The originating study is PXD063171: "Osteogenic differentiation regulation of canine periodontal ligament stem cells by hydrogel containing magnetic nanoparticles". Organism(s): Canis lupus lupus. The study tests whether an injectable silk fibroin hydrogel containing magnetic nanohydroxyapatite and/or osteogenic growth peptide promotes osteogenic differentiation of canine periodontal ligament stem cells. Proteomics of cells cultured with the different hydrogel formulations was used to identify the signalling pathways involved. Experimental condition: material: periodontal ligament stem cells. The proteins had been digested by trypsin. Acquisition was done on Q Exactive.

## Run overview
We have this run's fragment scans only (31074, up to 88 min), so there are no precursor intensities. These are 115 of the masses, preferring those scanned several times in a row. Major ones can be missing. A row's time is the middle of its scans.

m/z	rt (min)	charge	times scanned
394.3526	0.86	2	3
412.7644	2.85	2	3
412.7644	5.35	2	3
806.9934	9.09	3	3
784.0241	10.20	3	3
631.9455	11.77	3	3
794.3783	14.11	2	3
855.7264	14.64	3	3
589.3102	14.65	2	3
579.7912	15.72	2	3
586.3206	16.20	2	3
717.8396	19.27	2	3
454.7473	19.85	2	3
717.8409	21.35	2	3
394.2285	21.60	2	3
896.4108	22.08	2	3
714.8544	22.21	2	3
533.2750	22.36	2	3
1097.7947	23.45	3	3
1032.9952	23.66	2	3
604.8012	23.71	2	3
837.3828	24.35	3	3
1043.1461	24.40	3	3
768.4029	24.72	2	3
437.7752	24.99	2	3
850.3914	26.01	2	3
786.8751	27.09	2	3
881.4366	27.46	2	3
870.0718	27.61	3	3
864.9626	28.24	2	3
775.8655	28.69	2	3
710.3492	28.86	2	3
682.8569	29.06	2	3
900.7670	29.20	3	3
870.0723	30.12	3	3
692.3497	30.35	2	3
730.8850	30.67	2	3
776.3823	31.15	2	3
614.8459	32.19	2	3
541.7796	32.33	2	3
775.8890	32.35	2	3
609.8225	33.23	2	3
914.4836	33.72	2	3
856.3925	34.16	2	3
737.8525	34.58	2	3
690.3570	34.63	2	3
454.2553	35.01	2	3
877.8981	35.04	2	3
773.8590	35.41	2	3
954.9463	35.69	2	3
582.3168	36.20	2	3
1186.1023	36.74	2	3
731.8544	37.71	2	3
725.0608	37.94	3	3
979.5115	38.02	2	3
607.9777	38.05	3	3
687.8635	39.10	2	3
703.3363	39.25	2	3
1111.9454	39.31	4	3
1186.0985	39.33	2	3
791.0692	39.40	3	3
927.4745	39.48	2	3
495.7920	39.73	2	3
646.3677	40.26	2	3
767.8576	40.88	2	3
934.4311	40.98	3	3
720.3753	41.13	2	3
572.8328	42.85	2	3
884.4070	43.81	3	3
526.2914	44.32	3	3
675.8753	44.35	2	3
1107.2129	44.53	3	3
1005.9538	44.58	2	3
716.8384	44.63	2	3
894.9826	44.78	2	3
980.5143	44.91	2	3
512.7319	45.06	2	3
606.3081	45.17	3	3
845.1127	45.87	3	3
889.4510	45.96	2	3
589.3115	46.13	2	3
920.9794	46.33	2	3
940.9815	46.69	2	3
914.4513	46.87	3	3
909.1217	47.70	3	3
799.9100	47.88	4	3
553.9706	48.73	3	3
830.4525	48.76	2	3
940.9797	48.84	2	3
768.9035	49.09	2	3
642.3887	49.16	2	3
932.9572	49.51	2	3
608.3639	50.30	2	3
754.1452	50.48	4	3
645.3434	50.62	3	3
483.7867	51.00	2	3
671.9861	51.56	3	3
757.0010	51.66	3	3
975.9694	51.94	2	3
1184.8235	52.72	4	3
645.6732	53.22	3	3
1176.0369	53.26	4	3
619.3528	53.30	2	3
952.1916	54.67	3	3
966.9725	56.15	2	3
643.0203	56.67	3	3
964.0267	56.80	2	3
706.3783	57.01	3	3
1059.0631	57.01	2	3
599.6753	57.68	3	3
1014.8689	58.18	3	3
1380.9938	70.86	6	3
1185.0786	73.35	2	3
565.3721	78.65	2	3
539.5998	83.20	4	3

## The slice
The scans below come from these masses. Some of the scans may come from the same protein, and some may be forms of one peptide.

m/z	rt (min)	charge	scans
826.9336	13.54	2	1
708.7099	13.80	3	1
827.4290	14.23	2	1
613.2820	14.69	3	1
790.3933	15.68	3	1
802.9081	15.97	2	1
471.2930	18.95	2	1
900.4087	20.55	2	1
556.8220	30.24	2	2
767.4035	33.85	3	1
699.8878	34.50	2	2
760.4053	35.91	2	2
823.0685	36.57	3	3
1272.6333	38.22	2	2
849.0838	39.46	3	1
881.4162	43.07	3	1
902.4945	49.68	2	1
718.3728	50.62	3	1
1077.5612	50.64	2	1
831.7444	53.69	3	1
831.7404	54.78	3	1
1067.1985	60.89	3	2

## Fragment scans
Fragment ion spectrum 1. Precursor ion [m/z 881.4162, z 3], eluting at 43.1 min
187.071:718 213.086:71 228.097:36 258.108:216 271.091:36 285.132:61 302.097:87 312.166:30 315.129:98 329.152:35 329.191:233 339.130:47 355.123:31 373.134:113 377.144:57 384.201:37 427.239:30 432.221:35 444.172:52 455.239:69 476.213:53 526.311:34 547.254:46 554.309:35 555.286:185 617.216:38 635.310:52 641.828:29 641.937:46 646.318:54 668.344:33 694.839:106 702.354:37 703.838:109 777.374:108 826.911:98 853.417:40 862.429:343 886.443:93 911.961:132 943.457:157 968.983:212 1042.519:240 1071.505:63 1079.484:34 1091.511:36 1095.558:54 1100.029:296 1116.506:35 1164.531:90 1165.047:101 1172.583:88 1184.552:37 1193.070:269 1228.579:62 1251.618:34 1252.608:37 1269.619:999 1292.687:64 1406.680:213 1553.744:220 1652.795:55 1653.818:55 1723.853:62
Proposed sequence: DAAGEDFNVAVFHPTQGPSFPEPGR
Assignment confidence: 0.99
Fragment ions: [(1269.619, "y(12)"), (187.071, "b(2)"), (862.429, "y(16)++"), (1100.029, "y(20)++"), (1193.070, "y(22)++"), (1042.519, "y(19)++"), (329.191, "y(3)"), (1553.744, "y(14)"), (258.108, "b(3)"), (1406.680, "y(13)"), (968.983, "y(18)++"), (555.286, "y(5)"), (943.457, "y(9)"), (911.961, "y(17)++"), (373.134, "int(AGED)"), (703.838, "y(13)++"), (777.374, "y(14)++"), (694.839, "y(13)-H2O++"), (826.911, "y(15)++"), (315.129, "b(4)"), (886.443, "y(8)"), (302.097, "int(GED)"), (455.239, "int(AVFH)"), (1071.505, "y(10)"), (1228.579, "y(23)++"), (1723.853, "y(16)"), (285.132, "int(FH)"), (377.144, "int(DFN)"), (1652.795, "y(15)"), (476.213, "int(DFNV)"), (444.172, "b(5)"), (635.310, "y(12)++"), (853.417, "y(16)-H2O++"), (384.201, "int(VFH)"), (1184.552, "y(22)-NH3++"), (702.354, "y(6)"), (1091.511, "y(20)-NH3++"), (432.221, "int(FNVA)"), (1251.618, "y(12)-H2O"), (312.166, "y(3)-NH3")]

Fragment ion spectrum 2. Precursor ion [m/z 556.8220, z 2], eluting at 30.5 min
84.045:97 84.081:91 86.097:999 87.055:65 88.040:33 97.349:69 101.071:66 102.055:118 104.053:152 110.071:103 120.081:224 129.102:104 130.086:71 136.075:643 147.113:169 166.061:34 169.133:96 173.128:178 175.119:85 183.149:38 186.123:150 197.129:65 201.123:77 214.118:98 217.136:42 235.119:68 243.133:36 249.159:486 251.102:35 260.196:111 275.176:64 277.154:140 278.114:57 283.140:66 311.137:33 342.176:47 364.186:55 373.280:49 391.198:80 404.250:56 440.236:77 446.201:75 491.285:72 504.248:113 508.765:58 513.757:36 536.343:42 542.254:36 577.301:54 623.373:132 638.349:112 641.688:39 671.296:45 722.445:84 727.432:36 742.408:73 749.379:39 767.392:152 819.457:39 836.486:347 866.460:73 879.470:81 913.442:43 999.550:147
Proposed sequence: LYNVSYLLK
Assignment confidence: 0.99
Fragment ions: [(86.097, "imm. L/I"), (136.075, "imm. Y"), (249.159, "a(2)"), (836.486, "y(7)"), (147.113, "y(1)"), (186.123, "int(NV-CO)"), (999.550, "y(8)"), (277.154, "b(2)"), (623.373, "y(5)"), (260.196, "y(2)"), (129.102, "y(1)-H2O"), (214.118, "int(NV)"), (84.081, "imm. K-NH3"), (722.445, "y(6)"), (391.198, "b(3)"), (130.086, "y(1)-NH3"), (87.055, "imm. N"), (278.114, "int(YN)"), (364.186, "int(SYL)"), (577.301, "b(5)"), (373.280, "y(3)"), (536.343, "y(4)"), (819.457, "y(7)-NH3"), (251.102, "int(SY)")]

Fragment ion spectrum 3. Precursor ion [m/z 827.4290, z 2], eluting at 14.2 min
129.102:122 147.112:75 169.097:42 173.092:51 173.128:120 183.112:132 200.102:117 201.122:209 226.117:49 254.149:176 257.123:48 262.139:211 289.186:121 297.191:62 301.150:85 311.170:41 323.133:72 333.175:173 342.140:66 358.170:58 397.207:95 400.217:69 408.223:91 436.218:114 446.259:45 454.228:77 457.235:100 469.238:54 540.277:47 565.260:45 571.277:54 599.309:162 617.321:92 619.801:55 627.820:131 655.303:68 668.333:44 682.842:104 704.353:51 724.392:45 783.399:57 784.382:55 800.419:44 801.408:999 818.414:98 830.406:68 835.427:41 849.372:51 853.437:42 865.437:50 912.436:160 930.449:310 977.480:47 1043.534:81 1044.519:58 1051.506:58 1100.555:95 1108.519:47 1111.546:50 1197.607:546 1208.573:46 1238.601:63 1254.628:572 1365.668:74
Proposed sequence: VTAQGPGLEPSGNIAN[+0.9840]K
Assignment confidence: 0.99
Fragment ions: [(801.408, "y(8)"), (1254.628, "y(13)"), (1197.607, "y(12)"), (930.449, "y(9)"), (262.139, "y(2)"), (201.122, "b(2)"), (254.149, "b(3)-H2O"), (333.175, "y(3)"), (599.309, "y(12)++"), (912.436, "y(9)-H2O"), (183.112, "b(2)-H2O"), (627.820, "y(13)++"), (129.102, "y(1)-H2O"), (173.128, "a(2)"), (200.102, "int(AQ)"), (682.842, "y(14)-H2O++"), (457.235, "b(5)"), (818.414, "precursor-H2O++"), (1100.555, "y(11)"), (397.207, "int(PGLE)"), (617.321, "y(6)"), (301.150, "int(TAQ)"), (1043.534, "y(10)"), (147.112, "y(1)"), (1365.668, "y(14)-NH3"), (400.217, "b(4)"), (358.170, "int(TAQG)"), (783.399, "y(8)-H2O"), (784.382, "y(8)-NH3"), (469.238, "int(PSGNI)"), (173.092, "int(TA)"), (704.353, "y(7)"), (257.123, "int(AQG)"), (540.277, "int(PSGNIA)"), (446.259, "y(4)"), (724.392, "b(8)"), (853.437, "b(9)"), (835.427, "b(9)-H2O")]

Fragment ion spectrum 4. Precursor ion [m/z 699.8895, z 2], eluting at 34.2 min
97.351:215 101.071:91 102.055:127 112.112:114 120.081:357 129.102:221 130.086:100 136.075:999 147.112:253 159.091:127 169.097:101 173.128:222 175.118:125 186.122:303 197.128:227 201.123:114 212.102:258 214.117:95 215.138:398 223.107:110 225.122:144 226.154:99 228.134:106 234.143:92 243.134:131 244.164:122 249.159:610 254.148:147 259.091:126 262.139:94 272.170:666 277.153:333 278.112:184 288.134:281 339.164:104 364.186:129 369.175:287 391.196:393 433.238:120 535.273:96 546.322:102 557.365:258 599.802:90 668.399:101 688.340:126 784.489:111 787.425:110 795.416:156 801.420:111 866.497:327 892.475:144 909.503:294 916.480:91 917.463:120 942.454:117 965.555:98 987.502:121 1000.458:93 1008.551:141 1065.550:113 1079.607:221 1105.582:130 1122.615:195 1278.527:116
Compared with scan 2, this peptide measures about 286.13 Da heavier. Shared peaks include scan 2's b(2), b(3) and y(1). Moved by the same mass: scan 2's y(2) to 546.322 (y(4) here), y(5) to 909.503 (y(7) here), y(7) to 1122.615 (y(9) here).
Proposed sequence: LYNVSYLLK[+43.0058]DK
Assignment confidence: 0.90
Fragment ions: [(136.075, "imm. Y"), (249.159, "a(2)"), (391.196, "b(3)"), (277.153, "b(2)"), (909.503, "y(7)"), (147.112, "y(1)"), (129.102, "y(1)-H2O"), (1122.615, "y(9)"), (892.475, "y(7)-NH3"), (1105.582, "y(9)-NH3"), (364.186, "int(SYL)"), (433.238, "y(3)"), (546.322, "y(4)"), (130.086, "y(1)-NH3"), (262.139, "y(2)")]

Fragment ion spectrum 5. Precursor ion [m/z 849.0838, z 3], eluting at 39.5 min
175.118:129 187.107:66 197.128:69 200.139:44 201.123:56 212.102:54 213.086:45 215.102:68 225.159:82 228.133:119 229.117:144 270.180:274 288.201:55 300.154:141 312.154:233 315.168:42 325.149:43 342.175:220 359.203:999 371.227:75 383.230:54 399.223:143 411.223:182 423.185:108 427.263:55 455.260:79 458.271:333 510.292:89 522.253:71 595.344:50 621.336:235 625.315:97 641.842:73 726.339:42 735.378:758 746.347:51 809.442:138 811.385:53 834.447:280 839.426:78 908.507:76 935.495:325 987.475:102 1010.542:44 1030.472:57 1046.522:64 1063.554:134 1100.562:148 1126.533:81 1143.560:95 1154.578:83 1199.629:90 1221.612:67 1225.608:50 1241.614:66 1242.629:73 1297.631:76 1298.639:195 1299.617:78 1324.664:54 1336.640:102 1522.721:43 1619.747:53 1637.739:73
Proposed sequence: GLVEPVDVVDN[+0.9840]ADGTQTVNYVPSR
Assignment confidence: 0.95
Fragment ions: [(359.203, "y(3)"), (735.378, "y(6)"), (458.271, "y(4)"), (935.495, "y(8)"), (834.447, "y(7)"), (270.180, "b(3)"), (621.336, "y(5)"), (312.154, "int(PVD)"), (342.175, "y(3)-NH3"), (411.223, "int(PVDV)"), (229.117, "int(VE)"), (399.223, "b(4)"), (809.442, "b(8)"), (1063.554, "y(9)"), (175.118, "y(1)"), (1336.640, "y(12)"), (625.315, "int(PVDVVD)"), (510.292, "int(PVDVV)"), (908.507, "b(9)"), (371.227, "a(4)"), (1637.739, "y(15)"), (197.128, "int(PV)"), (215.102, "int(VD)"), (1221.612, "y(11)"), (187.107, "int(VD-CO)"), (1046.522, "y(9)-NH3"), (201.123, "int(TV)"), (595.344, "b(6)"), (1522.721, "y(14)"), (315.168, "int(TVN)")]

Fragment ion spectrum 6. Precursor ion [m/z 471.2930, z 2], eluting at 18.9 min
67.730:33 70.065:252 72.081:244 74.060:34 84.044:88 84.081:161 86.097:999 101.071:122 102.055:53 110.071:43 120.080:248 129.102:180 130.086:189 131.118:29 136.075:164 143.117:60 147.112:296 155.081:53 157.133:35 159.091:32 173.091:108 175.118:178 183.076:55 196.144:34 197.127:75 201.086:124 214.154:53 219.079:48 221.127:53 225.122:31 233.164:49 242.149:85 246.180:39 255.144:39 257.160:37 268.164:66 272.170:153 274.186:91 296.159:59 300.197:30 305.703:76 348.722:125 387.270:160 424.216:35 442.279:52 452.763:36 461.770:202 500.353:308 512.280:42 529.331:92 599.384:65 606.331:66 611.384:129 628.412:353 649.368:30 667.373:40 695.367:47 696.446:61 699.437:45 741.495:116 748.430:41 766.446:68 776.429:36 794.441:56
Proposed sequence: EAIQLIVR
Assignment confidence: 0.99
Fragment ions: [(86.097, "imm. L/I"), (628.412, "y(5)"), (500.353, "y(4)"), (72.081, "imm. V"), (175.118, "y(1)"), (387.270, "y(3)"), (611.384, "y(5)-NH3"), (201.086, "b(2)"), (101.071, "imm. Q"), (741.495, "y(6)"), (173.091, "a(2)"), (274.186, "y(2)"), (84.044, "imm. E-H2O"), (242.149, "int(IQ)"), (296.159, "b(3)-H2O"), (183.076, "b(2)-H2O"), (214.154, "int(IQ-CO)"), (102.055, "a(1)"), (257.160, "y(2)-NH3"), (424.216, "b(4)-H2O")]

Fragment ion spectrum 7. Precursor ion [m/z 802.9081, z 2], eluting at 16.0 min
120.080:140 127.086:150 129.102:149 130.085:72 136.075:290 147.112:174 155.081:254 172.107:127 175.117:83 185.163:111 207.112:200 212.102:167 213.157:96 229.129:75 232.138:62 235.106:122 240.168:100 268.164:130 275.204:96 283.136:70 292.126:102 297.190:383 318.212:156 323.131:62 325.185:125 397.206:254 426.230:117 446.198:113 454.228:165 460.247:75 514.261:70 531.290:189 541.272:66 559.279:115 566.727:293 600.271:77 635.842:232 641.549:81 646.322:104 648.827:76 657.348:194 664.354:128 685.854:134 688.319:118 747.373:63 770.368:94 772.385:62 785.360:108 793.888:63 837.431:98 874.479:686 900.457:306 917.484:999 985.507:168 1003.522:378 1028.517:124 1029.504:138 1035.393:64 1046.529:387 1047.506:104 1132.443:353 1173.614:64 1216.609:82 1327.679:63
Proposed sequence: AYGPGIEPTGNMVK[+43.0058]K
Assignment confidence: 0.85
Fragment ions: [(917.484, "y(8)"), (1046.529, "y(9)"), (900.457, "y(8)-NH3"), (136.075, "imm. Y"), (397.206, "int(PGIE)"), (207.112, "a(2)"), (657.348, "y(12)++"), (531.290, "y(4)-NH3"), (147.112, "y(1)"), (212.102, "int(GPG)"), (318.212, "y(2)"), (129.102, "y(1)-H2O"), (1029.504, "y(9)-NH3"), (685.854, "y(13)++"), (268.164, "int(PGI)"), (325.185, "int(GPGI)"), (1028.517, "y(9)-H2O"), (235.106, "b(2)"), (688.319, "b(7)"), (559.279, "b(6)"), (446.198, "b(5)"), (292.126, "b(3)"), (1216.609, "y(11)"), (648.827, "y(12)-NH3++"), (130.085, "y(1)-NH3"), (541.272, "b(6)-H2O"), (793.888, "precursor-H2O++")]

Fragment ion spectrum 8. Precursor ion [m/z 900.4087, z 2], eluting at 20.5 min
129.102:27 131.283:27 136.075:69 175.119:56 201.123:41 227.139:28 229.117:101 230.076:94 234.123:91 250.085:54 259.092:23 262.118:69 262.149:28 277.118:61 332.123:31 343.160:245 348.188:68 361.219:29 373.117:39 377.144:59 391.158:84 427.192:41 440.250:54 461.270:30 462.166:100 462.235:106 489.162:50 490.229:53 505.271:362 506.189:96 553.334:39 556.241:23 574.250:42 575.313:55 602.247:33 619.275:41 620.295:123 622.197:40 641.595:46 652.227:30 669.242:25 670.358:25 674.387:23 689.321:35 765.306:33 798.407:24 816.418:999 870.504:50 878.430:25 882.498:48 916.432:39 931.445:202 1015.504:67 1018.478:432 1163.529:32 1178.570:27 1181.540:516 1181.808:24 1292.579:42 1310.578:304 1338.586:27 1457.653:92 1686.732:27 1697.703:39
Proposed sequence: IDNFEYSDPVDGSVSR
Assignment confidence: 0.99
Fragment ions: [(816.418, "y(8)"), (1181.540, "y(11)"), (1018.478, "y(10)"), (505.271, "y(5)"), (1310.578, "y(12)"), (343.160, "b(3)"), (931.445, "y(9)"), (620.295, "y(6)"), (462.235, "a(4)"), (229.117, "b(2)"), (506.189, "int(DNFE)"), (230.076, "int(DN)"), (1457.653, "y(13)"), (234.123, "int(NF-CO)"), (391.158, "int(NFE)"), (136.075, "imm. Y"), (262.118, "int(NF)"), (277.118, "int(FE)"), (377.144, "int(DNF)"), (175.119, "y(1)"), (490.229, "b(4)"), (1292.579, "y(12)-H2O"), (619.275, "b(5)"), (201.123, "a(2)"), (602.247, "b(5)-NH3"), (765.306, "b(6)-NH3"), (1163.529, "y(11)-H2O"), (361.219, "y(3)"), (262.149, "y(2)"), (1686.732, "y(15)"), (798.407, "y(8)-H2O")]

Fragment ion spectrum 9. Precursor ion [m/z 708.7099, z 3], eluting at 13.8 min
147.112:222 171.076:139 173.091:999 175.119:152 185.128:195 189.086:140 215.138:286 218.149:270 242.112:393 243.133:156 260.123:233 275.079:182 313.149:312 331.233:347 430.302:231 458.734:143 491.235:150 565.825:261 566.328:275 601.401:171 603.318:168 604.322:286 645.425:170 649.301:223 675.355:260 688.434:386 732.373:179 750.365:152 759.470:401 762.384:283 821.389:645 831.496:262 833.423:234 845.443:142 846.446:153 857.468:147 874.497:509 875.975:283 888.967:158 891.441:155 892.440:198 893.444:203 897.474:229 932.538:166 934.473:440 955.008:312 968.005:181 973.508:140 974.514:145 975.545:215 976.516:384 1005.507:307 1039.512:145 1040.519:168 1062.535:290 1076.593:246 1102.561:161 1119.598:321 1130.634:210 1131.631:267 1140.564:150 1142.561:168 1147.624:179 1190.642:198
Proposed sequence: TASAPQHGALAGSTDASK[+43.0058]VLAK
Assignment confidence: 0.90
Fragment ions: [(173.091, "b(2)"), (821.389, "b(9)"), (874.497, "y(8)"), (934.473, "b(10)"), (759.470, "y(7)"), (242.112, "b(3)-H2O"), (688.434, "y(6)"), (976.516, "y(20)++"), (331.233, "y(3)"), (1119.598, "y(11)"), (313.149, "b(4)-H2O"), (1005.507, "b(11)"), (1062.535, "b(12)"), (604.322, "int(PQHGAL)"), (218.149, "y(2)"), (260.123, "b(3)"), (430.302, "y(4)"), (897.474, "y(18)++"), (147.112, "y(1)"), (975.545, "y(9)"), (1190.642, "y(12)"), (185.128, "int(AL)"), (968.005, "y(20)-NH3++"), (601.401, "y(5)"), (1102.561, "y(11)-NH3"), (888.967, "y(18)-NH3++"), (491.235, "int(PQHGA)"), (857.468, "y(8)-NH3"), (458.734, "b(10)-H2O++"), (189.086, "int(ST)"), (171.076, "int(ST-H2O)")]

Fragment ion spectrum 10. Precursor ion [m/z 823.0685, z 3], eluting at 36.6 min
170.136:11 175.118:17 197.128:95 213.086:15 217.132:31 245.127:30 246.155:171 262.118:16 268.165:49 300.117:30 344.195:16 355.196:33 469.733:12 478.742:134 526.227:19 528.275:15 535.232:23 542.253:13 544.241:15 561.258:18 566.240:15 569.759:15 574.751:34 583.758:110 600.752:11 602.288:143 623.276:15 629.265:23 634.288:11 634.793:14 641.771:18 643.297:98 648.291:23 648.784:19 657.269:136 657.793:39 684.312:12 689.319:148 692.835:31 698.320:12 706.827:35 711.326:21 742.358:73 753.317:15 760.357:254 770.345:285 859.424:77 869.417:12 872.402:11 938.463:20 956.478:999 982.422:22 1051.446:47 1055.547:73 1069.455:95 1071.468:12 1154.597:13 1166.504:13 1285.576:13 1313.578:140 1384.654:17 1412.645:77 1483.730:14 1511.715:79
Proposed sequence: FNEEHIPDSPFVVPVASPSGDAR
Assignment confidence: 0.99
Fragment ions: [(956.478, "y(10)"), (770.345, "b(6)"), (760.357, "y(8)"), (246.155, "y(2)"), (689.319, "y(7)"), (602.288, "y(6)"), (1313.578, "b(11)"), (478.742, "y(10)++"), (583.758, "b(10)++"), (197.128, "int(VP)"), (1069.455, "b(9)"), (1511.715, "b(13)"), (859.424, "y(9)"), (1412.645, "b(12)"), (1055.547, "y(11)"), (268.165, "int(PVA)"), (1051.446, "b(9)-H2O"), (706.827, "b(12)++"), (574.751, "b(10)-H2O++"), (355.196, "int(PVAS)"), (217.132, "int(PF-CO)"), (300.117, "int(PDS)"), (245.127, "int(PF)"), (535.232, "b(9)++"), (648.291, "b(11)-H2O++"), (982.422, "b(8)"), (938.463, "y(10)-H2O"), (526.227, "b(9)-H2O++"), (648.784, "b(11)-NH3++"), (1384.654, "a(12)"), (175.118, "y(1)"), (262.118, "b(2)"), (344.195, "int(PFV)"), (528.275, "y(11)++"), (753.317, "b(6)-NH3"), (544.241, "int(PDSPF)"), (213.086, "int(PD)"), (1166.504, "b(10)"), (1285.576, "a(11)"), (698.320, "b(12)-NH3++"), (469.733, "y(10)-H2O++")]

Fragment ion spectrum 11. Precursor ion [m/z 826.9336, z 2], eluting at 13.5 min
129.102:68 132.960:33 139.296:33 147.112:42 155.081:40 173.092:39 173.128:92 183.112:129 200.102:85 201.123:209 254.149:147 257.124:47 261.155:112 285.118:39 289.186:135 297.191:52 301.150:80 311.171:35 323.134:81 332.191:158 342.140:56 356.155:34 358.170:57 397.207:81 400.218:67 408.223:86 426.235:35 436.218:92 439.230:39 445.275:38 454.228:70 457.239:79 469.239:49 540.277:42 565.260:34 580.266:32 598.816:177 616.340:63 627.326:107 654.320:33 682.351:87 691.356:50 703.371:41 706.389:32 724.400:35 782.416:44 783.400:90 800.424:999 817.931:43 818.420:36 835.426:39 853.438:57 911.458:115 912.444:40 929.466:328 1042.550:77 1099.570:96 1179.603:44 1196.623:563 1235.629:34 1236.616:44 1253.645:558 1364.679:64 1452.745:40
Against scan 3, this peptide measures about 0.99 Da lighter. Shared peaks include that scan's b(2), b(4), b(5), b(8), b(9) and y(1). Moved by the same mass: that scan's y(2) to 261.155, y(3) to 332.191, y(4) to 445.275, y(6) to 616.340, y(7) to 703.371.
Proposed sequence: VTAQGPGLEPSGNIANK
Assignment confidence: 0.99
Fragment ions: [(800.424, "y(8)"), (1196.623, "y(12)"), (1253.645, "y(13)"), (929.466, "y(9)"), (201.123, "b(2)"), (598.816, "y(12)++"), (332.191, "y(3)"), (254.149, "b(3)-H2O"), (183.112, "b(2)-H2O"), (911.458, "y(9)-H2O"), (261.155, "y(2)"), (627.326, "y(13)++"), (1099.570, "y(11)"), (173.128, "a(2)"), (783.400, "y(8)-NH3"), (682.351, "y(14)-H2O++"), (200.102, "int(AQ)"), (397.207, "int(PGLE)"), (301.150, "int(TAQ)"), (457.239, "b(5)"), (1042.550, "y(10)"), (129.102, "y(1)-H2O"), (400.218, "b(4)"), (1364.679, "y(14)-NH3"), (616.340, "y(6)"), (853.438, "b(9)"), (358.170, "int(TAQG)"), (691.356, "y(14)++"), (469.239, "int(PSGNI)"), (257.124, "int(AQG)"), (782.416, "y(8)-H2O"), (1179.603, "y(12)-NH3"), (1236.616, "y(13)-NH3"), (817.931, "precursor-H2O++"), (147.112, "y(1)"), (540.277, "int(PSGNIA)"), (703.371, "y(7)"), (1452.745, "y(15)"), (155.081, "int(GP)"), (912.444, "y(9)-NH3"), (173.092, "int(TA)"), (439.230, "b(5)-H2O"), (835.426, "b(9)-H2O"), (445.275, "y(4)"), (818.420, "precursor-NH3++"), (724.400, "b(8)"), (1235.629, "y(13)-H2O"), (356.155, "int(PSGN)"), (706.389, "b(8)-H2O")]

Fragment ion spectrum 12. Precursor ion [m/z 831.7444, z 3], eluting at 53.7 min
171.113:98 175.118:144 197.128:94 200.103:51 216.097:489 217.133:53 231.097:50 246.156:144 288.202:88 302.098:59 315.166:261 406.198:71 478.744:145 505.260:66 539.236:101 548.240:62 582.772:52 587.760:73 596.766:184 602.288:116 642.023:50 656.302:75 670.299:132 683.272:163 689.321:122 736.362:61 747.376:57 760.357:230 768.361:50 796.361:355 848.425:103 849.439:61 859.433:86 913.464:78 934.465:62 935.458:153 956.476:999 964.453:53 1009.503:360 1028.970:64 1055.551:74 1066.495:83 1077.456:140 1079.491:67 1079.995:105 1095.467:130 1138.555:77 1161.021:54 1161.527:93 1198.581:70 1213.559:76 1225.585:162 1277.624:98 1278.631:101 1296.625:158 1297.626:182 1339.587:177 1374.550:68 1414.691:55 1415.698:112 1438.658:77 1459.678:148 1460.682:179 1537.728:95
Compared with scan 10, the neutral mass is about 26.03 Da heavier. Shared peaks include that scan's y(2), y(6), y(7), y(8), y(9), y(10), y(10)++ and y(11). Shifted by that mass, divided by the ion's charge: scan 10's b(6) to 796.361, b(9) to 1095.467, b(9)++ to 548.240, b(10)++ to 596.766, b(11) to 1339.587.
Proposed sequence: [+26.0157]-FNEEHIPDSPFVVPVASPSGDAR
Assignment confidence: 0.55
Fragment ions: [(956.476, "y(10)"), (796.361, "b(6)"), (760.357, "y(8)"), (596.766, "b(10)++"), (1339.587, "b(11)"), (683.272, "b(5)"), (478.744, "y(10)++"), (246.156, "y(2)"), (175.118, "y(1)"), (1077.456, "b(9)-H2O"), (670.299, "b(11)++"), (1095.467, "b(9)"), (689.321, "y(7)"), (602.288, "y(6)"), (539.236, "b(9)-H2O++"), (171.113, "int(VA)"), (1537.728, "b(13)"), (197.128, "int(VP)"), (859.433, "y(9)"), (1438.658, "b(12)"), (1055.551, "y(11)"), (587.760, "b(10)-H2O++"), (548.240, "b(9)++"), (768.361, "a(6)")]

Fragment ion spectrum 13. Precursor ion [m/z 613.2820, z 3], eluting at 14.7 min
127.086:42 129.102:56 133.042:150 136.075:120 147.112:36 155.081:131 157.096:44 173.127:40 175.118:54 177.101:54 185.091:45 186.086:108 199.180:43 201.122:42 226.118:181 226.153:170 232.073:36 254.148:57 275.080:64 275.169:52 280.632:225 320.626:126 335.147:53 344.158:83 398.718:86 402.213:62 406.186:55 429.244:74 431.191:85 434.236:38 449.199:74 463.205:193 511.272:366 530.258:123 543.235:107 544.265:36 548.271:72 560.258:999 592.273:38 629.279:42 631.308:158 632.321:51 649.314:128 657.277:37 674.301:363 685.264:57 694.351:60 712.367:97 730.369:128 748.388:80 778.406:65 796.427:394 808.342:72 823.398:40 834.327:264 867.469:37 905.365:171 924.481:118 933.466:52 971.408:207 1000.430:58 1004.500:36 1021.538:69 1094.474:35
Proposed sequence: SPYTVTVGQAC[+57.0215]NPGAC[+57.0215]R
Assignment confidence: 0.99
Fragment ions: [(560.258, "y(5)"), (674.301, "y(6)"), (834.327, "y(7)"), (280.632, "y(5)++"), (463.205, "y(4)"), (226.118, "int(PGA)"), (905.365, "y(8)"), (631.308, "b(6)-H2O"), (133.042, "imm. C(cam)"), (155.081, "int(PG)"), (649.314, "b(6)"), (730.369, "b(7)-H2O"), (530.258, "b(5)-H2O"), (136.075, "imm. Y"), (186.086, "int(GQ)"), (543.235, "y(5)-NH3"), (431.191, "b(4)-H2O"), (748.388, "b(7)"), (449.199, "b(4)"), (548.271, "b(5)"), (275.080, "int(C[+57.0215]N)"), (406.186, "y(3)"), (175.118, "y(1)"), (335.147, "y(2)"), (933.466, "b(9)"), (185.091, "b(2)"), (157.096, "a(2)"), (201.122, "int(TV)"), (127.086, "int(PG-CO)"), (173.127, "int(TV-CO)"), (657.277, "y(6)-NH3"), (1004.500, "b(10)"), (232.073, "int(AC[+57.0215])")]

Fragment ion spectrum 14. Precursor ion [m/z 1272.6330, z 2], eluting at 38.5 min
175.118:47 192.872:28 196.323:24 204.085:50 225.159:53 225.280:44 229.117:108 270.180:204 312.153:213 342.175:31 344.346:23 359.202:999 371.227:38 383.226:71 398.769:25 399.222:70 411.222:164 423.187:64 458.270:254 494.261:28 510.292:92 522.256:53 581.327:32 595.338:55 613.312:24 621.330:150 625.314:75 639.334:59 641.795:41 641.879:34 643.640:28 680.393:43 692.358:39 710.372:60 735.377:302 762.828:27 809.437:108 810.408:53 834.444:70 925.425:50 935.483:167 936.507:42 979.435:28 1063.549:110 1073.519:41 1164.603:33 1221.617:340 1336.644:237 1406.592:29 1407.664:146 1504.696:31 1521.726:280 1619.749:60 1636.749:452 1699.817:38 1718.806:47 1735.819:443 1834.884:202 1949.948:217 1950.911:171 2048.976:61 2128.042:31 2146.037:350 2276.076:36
Compared with scan 5, the neutral mass is about 0.98 Da lighter. The peaks in common include scan 5's y(4), y(5), y(6), y(7), y(8), y(9), y(11) and y(12). Shifted by that mass: scan 5's y(14) to 1521.726, y(15) to 1636.749.
Proposed sequence: GLVEPVDVVDNADGTQTVNYVPSR
Assignment confidence: 0.99
Fragment ions: [(359.202, "y(3)"), (1636.749, "y(15)"), (1735.819, "y(16)"), (2146.037, "y(20)"), (1221.617, "y(11)"), (735.377, "y(6)"), (1521.726, "y(14)"), (458.270, "y(4)"), (1336.644, "y(12)"), (312.153, "int(PVD)"), (270.180, "b(3)"), (1834.884, "y(17)"), (935.483, "y(8)"), (411.222, "int(PVDV)"), (621.330, "y(5)"), (1063.549, "y(9)"), (809.437, "b(8)"), (229.117, "int(VE)"), (510.292, "int(PVDVV)"), (625.314, "int(PVDVVD)"), (834.444, "y(7)"), (399.222, "b(4)"), (2048.976, "y(19)"), (710.372, "b(7)"), (595.338, "b(6)"), (175.118, "y(1)"), (1718.806, "y(16)-NH3"), (1073.519, "y(20)++"), (692.358, "b(7)-H2O"), (371.227, "a(4)"), (1164.603, "y(10)"), (342.175, "y(3)-NH3"), (1504.696, "y(14)-NH3")]

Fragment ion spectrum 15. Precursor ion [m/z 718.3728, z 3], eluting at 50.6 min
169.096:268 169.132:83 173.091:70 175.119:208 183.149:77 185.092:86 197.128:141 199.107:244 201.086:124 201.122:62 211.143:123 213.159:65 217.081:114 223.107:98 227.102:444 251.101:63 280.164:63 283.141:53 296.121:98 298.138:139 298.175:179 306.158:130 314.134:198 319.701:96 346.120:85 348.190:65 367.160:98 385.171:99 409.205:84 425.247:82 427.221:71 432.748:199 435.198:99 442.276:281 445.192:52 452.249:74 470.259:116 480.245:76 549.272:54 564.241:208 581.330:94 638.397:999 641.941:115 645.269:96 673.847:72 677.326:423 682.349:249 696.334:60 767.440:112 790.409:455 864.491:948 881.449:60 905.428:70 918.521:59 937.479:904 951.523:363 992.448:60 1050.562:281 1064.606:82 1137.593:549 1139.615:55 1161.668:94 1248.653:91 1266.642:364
Proposed sequence: AESEEVLFSPLSPEPVPVAR
Assignment confidence: 0.99
Fragment ions: [(638.397, "y(6)"), (864.491, "y(8)"), (951.523, "y(9)"), (442.276, "y(4)"), (175.119, "y(1)"), (432.748, "y(8)++"), (314.134, "int(SPE)"), (298.175, "int(SPL)"), (201.086, "b(2)"), (767.440, "y(7)"), (296.121, "int(SPE-H2O)"), (645.269, "b(6)"), (319.701, "y(6)++"), (1161.668, "y(11)"), (581.330, "y(11)++"), (425.247, "y(4)-NH3"), (1064.606, "y(10)"), (905.428, "b(8)"), (173.091, "a(2)"), (348.190, "int(LFS)"), (280.164, "int(SPL-H2O)"), (992.448, "b(9)"), (445.192, "int(SEEV)")]

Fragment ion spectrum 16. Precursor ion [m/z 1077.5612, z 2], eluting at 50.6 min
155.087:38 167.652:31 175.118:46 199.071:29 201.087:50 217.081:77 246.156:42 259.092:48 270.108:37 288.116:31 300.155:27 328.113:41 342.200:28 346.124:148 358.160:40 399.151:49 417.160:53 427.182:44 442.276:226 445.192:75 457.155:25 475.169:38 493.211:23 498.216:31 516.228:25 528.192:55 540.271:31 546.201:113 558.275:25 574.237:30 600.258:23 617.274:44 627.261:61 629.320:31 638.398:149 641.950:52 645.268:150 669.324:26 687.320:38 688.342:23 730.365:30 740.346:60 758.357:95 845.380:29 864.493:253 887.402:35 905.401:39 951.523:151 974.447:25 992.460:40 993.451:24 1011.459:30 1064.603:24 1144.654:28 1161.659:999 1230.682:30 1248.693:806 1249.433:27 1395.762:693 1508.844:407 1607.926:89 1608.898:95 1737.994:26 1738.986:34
Proposed sequence: AESEEVLFSPLSPEPVPVAR at M+1
Assignment confidence: 0.99
Fragment ions: [(1161.659, "y(11)"), (1248.693, "y(12)"), (1395.762, "y(13)"), (1508.844, "y(14)"), (864.493, "y(8)"), (442.276, "y(4)"), (951.523, "y(9)"), (645.268, "b(6)"), (638.398, "y(6)"), (346.124, "int(ESE)"), (546.201, "b(5)"), (758.357, "b(7)"), (1607.926, "y(15)"), (217.081, "int(ES)"), (445.192, "int(SEEV)"), (627.261, "b(6)-H2O"), (740.346, "b(7)-H2O"), (528.192, "b(5)-H2O"), (417.160, "b(4)"), (201.087, "b(2)"), (399.151, "b(4)-H2O"), (259.092, "int(EE)"), (175.118, "y(1)"), (617.274, "a(6)"), (246.156, "y(2)"), (328.113, "int(ESE-H2O)"), (358.160, "int(EEV)"), (992.460, "b(9)"), (475.169, "int(ESEE)"), (270.108, "b(3)-H2O"), (288.116, "b(3)"), (730.365, "a(7)"), (1230.682, "y(12)-H2O"), (199.071, "int(ES-H2O)"), (342.200, "int(EVL)"), (974.447, "b(9)-H2O"), (1064.603, "y(10)")]

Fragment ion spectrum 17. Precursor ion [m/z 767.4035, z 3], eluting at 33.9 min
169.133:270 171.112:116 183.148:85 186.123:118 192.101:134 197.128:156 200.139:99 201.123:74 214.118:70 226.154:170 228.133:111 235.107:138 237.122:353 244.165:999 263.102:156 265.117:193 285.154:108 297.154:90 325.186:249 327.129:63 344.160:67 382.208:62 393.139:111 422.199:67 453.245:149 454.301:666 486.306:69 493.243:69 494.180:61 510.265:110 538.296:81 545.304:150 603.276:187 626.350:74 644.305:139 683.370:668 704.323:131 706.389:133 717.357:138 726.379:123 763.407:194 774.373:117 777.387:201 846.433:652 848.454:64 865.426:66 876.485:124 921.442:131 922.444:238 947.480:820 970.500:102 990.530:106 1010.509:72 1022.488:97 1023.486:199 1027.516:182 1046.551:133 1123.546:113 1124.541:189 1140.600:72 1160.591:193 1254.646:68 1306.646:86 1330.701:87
Proposed sequence: YTPVQQGPVGINVTYGGDPIPK
Assignment confidence: 0.99
Fragment ions: [(244.165, "y(2)"), (947.480, "y(9)"), (683.370, "y(7)"), (454.301, "y(4)"), (846.433, "y(8)"), (237.122, "a(2)"), (169.133, "int(PV-CO)"), (325.186, "int(PVQ)"), (265.117, "b(2)"), (1160.591, "y(11)"), (1027.516, "b(10)"), (226.154, "y(2)-H2O"), (197.128, "int(PV)"), (453.245, "int(PVQQ)"), (717.357, "b(6)"), (1046.551, "y(10)"), (186.123, "int(NV-CO)"), (774.373, "b(7)"), (171.112, "int(GI)"), (393.139, "int(YGGD)"), (228.133, "int(VQ)"), (510.265, "int(PVQQG)"), (285.154, "int(GIN)"), (970.500, "b(9)"), (200.139, "int(VQ-CO)"), (1330.701, "y(13)"), (201.123, "int(VT)"), (626.350, "y(6)"), (1140.600, "b(11)"), (214.118, "int(NV)"), (1254.646, "b(12)"), (344.160, "b(3)-H2O"), (327.129, "int(GGDP)"), (382.208, "int(QGPV)")]

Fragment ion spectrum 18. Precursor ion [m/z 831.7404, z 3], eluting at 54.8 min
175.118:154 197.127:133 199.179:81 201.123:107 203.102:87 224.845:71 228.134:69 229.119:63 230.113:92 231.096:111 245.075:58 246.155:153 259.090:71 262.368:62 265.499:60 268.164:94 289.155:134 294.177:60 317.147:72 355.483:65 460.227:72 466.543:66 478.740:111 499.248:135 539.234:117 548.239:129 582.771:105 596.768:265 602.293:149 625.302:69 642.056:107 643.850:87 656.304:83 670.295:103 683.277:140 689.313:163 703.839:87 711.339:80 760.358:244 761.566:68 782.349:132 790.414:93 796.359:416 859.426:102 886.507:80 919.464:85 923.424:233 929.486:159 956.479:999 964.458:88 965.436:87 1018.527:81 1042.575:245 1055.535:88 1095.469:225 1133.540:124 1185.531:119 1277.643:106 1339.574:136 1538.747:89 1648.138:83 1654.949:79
Compared with scan 10, the neutral mass is about 26.02 Da heavier. Recurring here: that scan's y(2), y(6), y(7), y(8), y(9), y(10), y(10)++ and y(11). Moved by the same mass, divided by the ion's charge: that scan's b(6) to 796.359, b(9) to 1095.469, b(9)++ to 548.239, b(10)++ to 596.768, b(11) to 1339.574.
Proposed sequence: [+26.0157]-FNEEHIPDSPFVVPVASPSGDAR
Assignment confidence: 0.80
Fragment ions: [(956.479, "y(10)"), (796.359, "b(6)"), (596.768, "b(10)++"), (760.358, "y(8)"), (1095.469, "b(9)"), (689.313, "y(7)"), (175.118, "y(1)"), (246.155, "y(2)"), (602.293, "y(6)"), (683.277, "b(5)"), (1339.574, "b(11)"), (197.127, "int(VP)"), (548.239, "b(9)++"), (539.234, "b(9)-H2O++"), (231.096, "int(EE-CO)"), (478.740, "y(10)++"), (670.295, "b(11)++"), (859.426, "y(9)"), (268.164, "int(PVA)"), (1055.535, "y(11)"), (259.090, "int(EE)")]

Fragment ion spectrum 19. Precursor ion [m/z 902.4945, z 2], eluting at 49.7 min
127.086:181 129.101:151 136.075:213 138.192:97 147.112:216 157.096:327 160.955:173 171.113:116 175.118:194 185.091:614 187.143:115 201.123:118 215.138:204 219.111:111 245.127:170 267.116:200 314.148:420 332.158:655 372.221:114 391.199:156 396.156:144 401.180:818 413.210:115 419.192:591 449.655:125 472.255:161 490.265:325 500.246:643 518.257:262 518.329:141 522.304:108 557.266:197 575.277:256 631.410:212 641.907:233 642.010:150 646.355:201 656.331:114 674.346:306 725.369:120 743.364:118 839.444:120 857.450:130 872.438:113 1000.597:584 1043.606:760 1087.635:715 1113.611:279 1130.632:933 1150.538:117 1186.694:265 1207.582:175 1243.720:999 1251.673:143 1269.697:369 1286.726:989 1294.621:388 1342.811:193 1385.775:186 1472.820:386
Proposed sequence: SPFSVGVSPSLDLSK[+43.0058]IK
Assignment confidence: 0.85
Fragment ions: [(1286.726, "y(12)"), (1130.632, "y(10)"), (401.180, "b(4)-H2O"), (1043.606, "y(9)"), (332.158, "b(3)"), (500.246, "b(5)-H2O"), (185.091, "b(2)"), (419.192, "b(4)"), (314.148, "b(3)-H2O"), (1472.820, "y(14)"), (1269.697, "y(12)-NH3"), (157.096, "a(2)"), (490.265, "a(5)"), (674.346, "b(7)"), (1113.611, "y(10)-NH3"), (518.257, "b(5)"), (575.277, "b(6)"), (147.112, "y(1)"), (631.410, "y(5)"), (646.355, "a(7)"), (557.266, "b(6)-H2O"), (1385.775, "y(13)"), (245.127, "int(PF)"), (129.101, "y(1)-H2O"), (518.329, "y(4)"), (743.364, "b(8)-H2O"), (201.123, "int(SL)"), (656.331, "b(7)-H2O"), (372.221, "int(LSK[+43.0058])"), (522.304, "y(9)++")]

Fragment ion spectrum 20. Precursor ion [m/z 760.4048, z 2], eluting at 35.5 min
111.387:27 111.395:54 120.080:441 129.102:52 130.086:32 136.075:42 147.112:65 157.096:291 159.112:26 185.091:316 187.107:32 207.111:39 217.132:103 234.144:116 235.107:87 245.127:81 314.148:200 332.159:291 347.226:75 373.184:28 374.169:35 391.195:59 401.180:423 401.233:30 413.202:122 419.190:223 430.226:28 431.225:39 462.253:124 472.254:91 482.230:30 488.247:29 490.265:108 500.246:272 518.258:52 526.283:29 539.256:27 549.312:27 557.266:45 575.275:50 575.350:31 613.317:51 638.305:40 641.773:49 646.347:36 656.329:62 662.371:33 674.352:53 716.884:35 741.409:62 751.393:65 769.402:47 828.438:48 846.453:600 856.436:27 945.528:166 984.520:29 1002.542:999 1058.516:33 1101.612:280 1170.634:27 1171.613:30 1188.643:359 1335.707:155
Compared with scan 19, the neutral mass is about 284.18 Da lighter. Shared peaks include that scan's b(2), b(3), b(4), b(5), b(6), b(7) and y(1). Shifted by that mass: scan 19's y(4) to 234.144 (y(2) here), y(5) to 347.226 (y(3) here), y(10) to 846.453 (y(8) here), y(12) to 1002.542 (y(10) here), y(13) to 1101.612 (y(11) here).
Proposed sequence: SPFSVGVSPSLDLSK
Assignment confidence: 0.99
Fragment ions: [(1002.542, "y(10)"), (846.453, "y(8)"), (120.080, "imm. F"), (401.180, "b(4)-H2O"), (1188.643, "y(12)"), (185.091, "b(2)"), (157.096, "a(2)"), (332.159, "b(3)"), (1101.612, "y(11)"), (500.246, "b(5)-H2O"), (419.190, "b(4)"), (314.148, "b(3)-H2O"), (945.528, "y(9)"), (1335.707, "y(13)"), (462.253, "y(4)"), (413.202, "int(PSLD)"), (234.144, "y(2)"), (490.265, "a(5)"), (217.132, "int(PF-CO)"), (235.107, "int(FS)"), (245.127, "int(PF)"), (347.226, "y(3)"), (147.112, "y(1)"), (751.393, "precursor-H2O++"), (741.409, "y(7)-H2O"), (391.195, "a(4)"), (674.352, "b(7)"), (129.102, "y(1)-H2O"), (518.258, "b(5)"), (613.317, "int(PSLDLS)"), (575.275, "b(6)"), (828.438, "y(8)-H2O"), (557.266, "b(6)-H2O"), (431.225, "int(PFSV)"), (207.111, "int(FS-CO)"), (716.884, "y(14)++"), (662.371, "y(6)"), (187.107, "int(SV)"), (130.086, "y(1)-NH3"), (1171.613, "y(12)-NH3"), (488.247, "int(PFSVG)"), (526.283, "int(PSLDL)"), (1170.634, "y(12)-H2O"), (159.112, "int(SV-CO)")]

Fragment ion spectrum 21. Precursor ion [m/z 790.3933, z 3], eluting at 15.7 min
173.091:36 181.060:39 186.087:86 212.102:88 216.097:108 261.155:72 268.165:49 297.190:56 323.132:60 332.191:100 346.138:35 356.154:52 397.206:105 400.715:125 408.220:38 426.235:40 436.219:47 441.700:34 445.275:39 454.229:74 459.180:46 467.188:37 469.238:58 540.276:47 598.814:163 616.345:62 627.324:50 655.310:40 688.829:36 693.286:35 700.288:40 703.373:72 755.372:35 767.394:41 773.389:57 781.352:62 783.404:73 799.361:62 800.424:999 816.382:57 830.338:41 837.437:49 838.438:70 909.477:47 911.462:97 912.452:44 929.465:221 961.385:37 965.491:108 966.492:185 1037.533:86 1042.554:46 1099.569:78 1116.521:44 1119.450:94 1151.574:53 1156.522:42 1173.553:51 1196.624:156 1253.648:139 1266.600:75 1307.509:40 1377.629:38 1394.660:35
Against scan 11, the neutral mass is about 716.31 Da heavier. Recurring here: that scan's y(8), y(9), y(10), y(11), y(12), y(12)++, y(13) and y(13)++. Moved by the same mass: that scan's b(4) to 1116.521 (b(11) here), b(5) to 1173.553 (b(12) here).
Proposed sequence: SQGDASK[+43.0058]VTAQGPGLEPSGNIANK
Assignment confidence: 0.90
Fragment ions: [(800.424, "y(8)"), (929.465, "y(9)"), (598.814, "y(12)++"), (1196.624, "y(12)"), (1253.648, "y(13)"), (400.715, "y(8)++"), (216.097, "b(2)"), (397.206, "int(PGLE)"), (332.191, "y(3)"), (911.462, "y(9)-H2O"), (212.102, "int(GPG)"), (186.087, "int(QG)"), (1099.569, "y(11)"), (783.404, "y(8)-NH3"), (703.373, "y(7)"), (261.155, "y(2)"), (616.345, "y(6)"), (799.361, "b(8)-NH3"), (469.238, "int(PSGNI)"), (816.382, "b(8)"), (356.154, "int(PSGN)"), (1173.553, "b(12)"), (627.324, "y(13)++"), (268.165, "int(PGL)"), (540.276, "int(PSGNIA)"), (1042.554, "y(10)"), (459.180, "b(5)"), (1116.521, "b(11)"), (1156.522, "b(12)-NH3"), (700.288, "b(7)-NH3"), (655.310, "b(14)-H2O++"), (445.275, "y(4)"), (173.091, "int(TA)")]

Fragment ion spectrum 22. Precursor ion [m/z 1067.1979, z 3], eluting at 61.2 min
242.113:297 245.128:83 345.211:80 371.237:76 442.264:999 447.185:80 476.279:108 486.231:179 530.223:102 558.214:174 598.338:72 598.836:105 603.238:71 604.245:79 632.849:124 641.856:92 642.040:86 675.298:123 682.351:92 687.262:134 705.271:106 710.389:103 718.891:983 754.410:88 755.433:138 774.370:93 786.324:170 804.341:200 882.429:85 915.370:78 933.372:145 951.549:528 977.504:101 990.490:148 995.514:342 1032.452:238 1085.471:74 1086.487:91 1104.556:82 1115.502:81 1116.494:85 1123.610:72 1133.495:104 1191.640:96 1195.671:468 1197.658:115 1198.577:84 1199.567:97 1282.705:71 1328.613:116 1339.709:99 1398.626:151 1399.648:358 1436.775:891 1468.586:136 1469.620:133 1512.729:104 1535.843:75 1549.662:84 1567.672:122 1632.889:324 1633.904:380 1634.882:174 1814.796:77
Proposed sequence: EEGPYEVEVTYDGVPVPGSPFPVEALPPTK
Assignment confidence: 0.99
Fragment ions: [(442.264, "y(4)"), (718.891, "y(14)++"), (1436.775, "y(14)"), (951.549, "y(9)"), (1195.671, "y(11)"), (1633.904, "y(16) M+1"), (1632.889, "y(16)"), (242.113, "int(PGS)"), (1032.452, "b(9)"), (804.341, "b(7)"), (486.231, "int(PGSPF)"), (558.214, "b(5)-H2O"), (786.324, "b(7)-H2O"), (933.372, "b(8)"), (755.433, "y(7)"), (687.262, "b(6)-H2O"), (632.849, "y(12)-H2O++"), (1567.672, "b(14)"), (476.279, "y(9)++"), (705.271, "b(6)"), (598.836, "y(11)++ M+1"), (1133.495, "b(10)"), (1339.709, "y(13)"), (641.856, "y(12)++"), (1549.662, "b(14)-H2O"), (245.128, "int(PF)"), (345.211, "y(3)"), (447.185, "int(EGPY)"), (915.370, "b(8)-H2O"), (1535.843, "y(15)"), (598.338, "y(11)++"), (1282.705, "y(12)")]

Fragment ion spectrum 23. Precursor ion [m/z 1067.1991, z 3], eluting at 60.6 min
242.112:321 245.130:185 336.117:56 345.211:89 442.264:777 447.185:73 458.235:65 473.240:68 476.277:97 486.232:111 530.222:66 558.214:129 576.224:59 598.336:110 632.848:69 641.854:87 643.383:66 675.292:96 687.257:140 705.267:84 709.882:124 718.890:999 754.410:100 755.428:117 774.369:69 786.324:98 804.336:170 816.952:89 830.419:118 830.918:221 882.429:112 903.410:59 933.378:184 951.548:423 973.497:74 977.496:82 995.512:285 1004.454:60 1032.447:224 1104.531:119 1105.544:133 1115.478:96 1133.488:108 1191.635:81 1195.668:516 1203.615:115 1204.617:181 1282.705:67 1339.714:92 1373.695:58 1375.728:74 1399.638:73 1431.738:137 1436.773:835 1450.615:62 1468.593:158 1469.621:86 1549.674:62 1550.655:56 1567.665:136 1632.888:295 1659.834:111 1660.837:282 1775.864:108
The same precursor as scan 22. Shared peaks include scan 22's y(11), y(11)++, y(12), y(12)++, y(13), y(14), y(14)++ and y(16).
Proposed sequence: EEGPYEVEVTYDGVPVPGSPFPVEALPPTK
Assignment confidence: 0.99
Fragment ions: [(718.890, "y(14)++"), (1436.773, "y(14)"), (442.264, "y(4)"), (1195.668, "y(11)"), (951.548, "y(9)"), (242.112, "int(PGS)"), (1632.888, "y(16)"), (1032.447, "b(9)"), (933.378, "b(8)"), (804.336, "b(7)"), (1468.593, "b(13)"), (687.257, "b(6)-H2O"), (1567.665, "b(14)"), (558.214, "b(5)-H2O"), (709.882, "y(14)-H2O++"), (755.428, "y(7)"), (486.232, "int(PGSPF)"), (598.336, "y(11)++"), (1133.488, "b(10)"), (786.324, "b(7)-H2O"), (476.277, "y(9)++"), (1115.478, "b(10)-H2O"), (1339.714, "y(13)"), (345.211, "y(3)"), (816.952, "y(16)++"), (641.854, "y(12)++"), (705.267, "b(6)"), (447.185, "int(EGPY)"), (632.848, "y(12)-H2O++"), (473.240, "int(FPVE)"), (1282.705, "y(12)"), (1549.674, "b(14)-H2O"), (1004.454, "a(9)"), (576.224, "b(5)"), (336.117, "int(YDG)")]

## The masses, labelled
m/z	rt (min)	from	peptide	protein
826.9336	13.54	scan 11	VTAQGPGLEPSGNIANK	FLNA
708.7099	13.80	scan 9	TASAPQHGALAGSTDASK[+43.0058]VLAK	FLNA
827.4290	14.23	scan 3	VTAQGPGLEPSGNIAN[+0.9840]K	FLNA
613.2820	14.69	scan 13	SPYTVTVGQAC[+57.0215]NPGAC[+57.0215]R	FLNA
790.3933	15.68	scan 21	SQGDASK[+43.0058]VTAQGPGLEPSGNIANK	FLNA
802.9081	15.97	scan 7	AYGPGIEPTGNMVK[+43.0058]K	FLNA
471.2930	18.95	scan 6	EAIQLIVR	PGM1
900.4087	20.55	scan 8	IDNFEYSDPVDGSVSR	PGM1
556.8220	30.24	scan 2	LYNVSYLLK	FLNA
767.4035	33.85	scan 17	YTPVQQGPVGINVTYGGDPIPK	FLNA
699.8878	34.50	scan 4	LYNVSYLLK[+43.0058]DK	FLNA
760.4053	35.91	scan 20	SPFSVGVSPSLDLSK	FLNA
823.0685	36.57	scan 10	FNEEHIPDSPFVVPVASPSGDAR	FLNA
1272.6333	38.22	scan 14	GLVEPVDVVDNADGTQTVNYVPSR	FLNA
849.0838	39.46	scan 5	GLVEPVDVVDN[+0.9840]ADGTQTVNYVPSR	FLNA
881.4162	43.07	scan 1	DAAGEDFNVAVFHPTQGPSFPEPGR	PVR
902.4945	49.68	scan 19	SPFSVGVSPSLDLSK[+43.0058]IK	FLNA
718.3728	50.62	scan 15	AESEEVLFSPLSPEPVPVAR	PVR
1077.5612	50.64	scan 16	AESEEVLFSPLSPEPVPVAR at M+1	PVR
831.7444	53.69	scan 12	[+26.0157]-FNEEHIPDSPFVVPVASPSGDAR (uncertain)	FLNA, if the peptide is right
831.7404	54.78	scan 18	[+26.0157]-FNEEHIPDSPFVVPVASPSGDAR (uncertain)	FLNA, if the peptide is right
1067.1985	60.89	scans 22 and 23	EEGPYEVEVTYDGVPVPGSPFPVEALPPTK	FLNA

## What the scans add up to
- Scans 1, 15 and 16: 2 peptides of PVR cell adhesion molecule (PVR, A0A8P0N7E0). These scans cover residues 67-91 and 149-168 of its 405 residues.
- Scans 2, 3, 4, 5, 7, 9, 10, 11, 13, 14, 17, 19, 20, 21, 22 and 23: 13 peptides of Filamin A (FLNA, A0A8C0TBZ3). These scans cover residues 286-300, 377-400, 468-484, 937-975, 1037-1066, 1492-1515, 2311-2333, 2541-2562 and 2612-2622 of its 2646 residues. Scans 12 and 18 may belong here too.
- Scans 6 and 8: 2 peptides of Phosphoglucomutase-1 (PGM1, A0A8C0S5M2). These scans cover residues 69-76 and 471-486 of its 562 residues.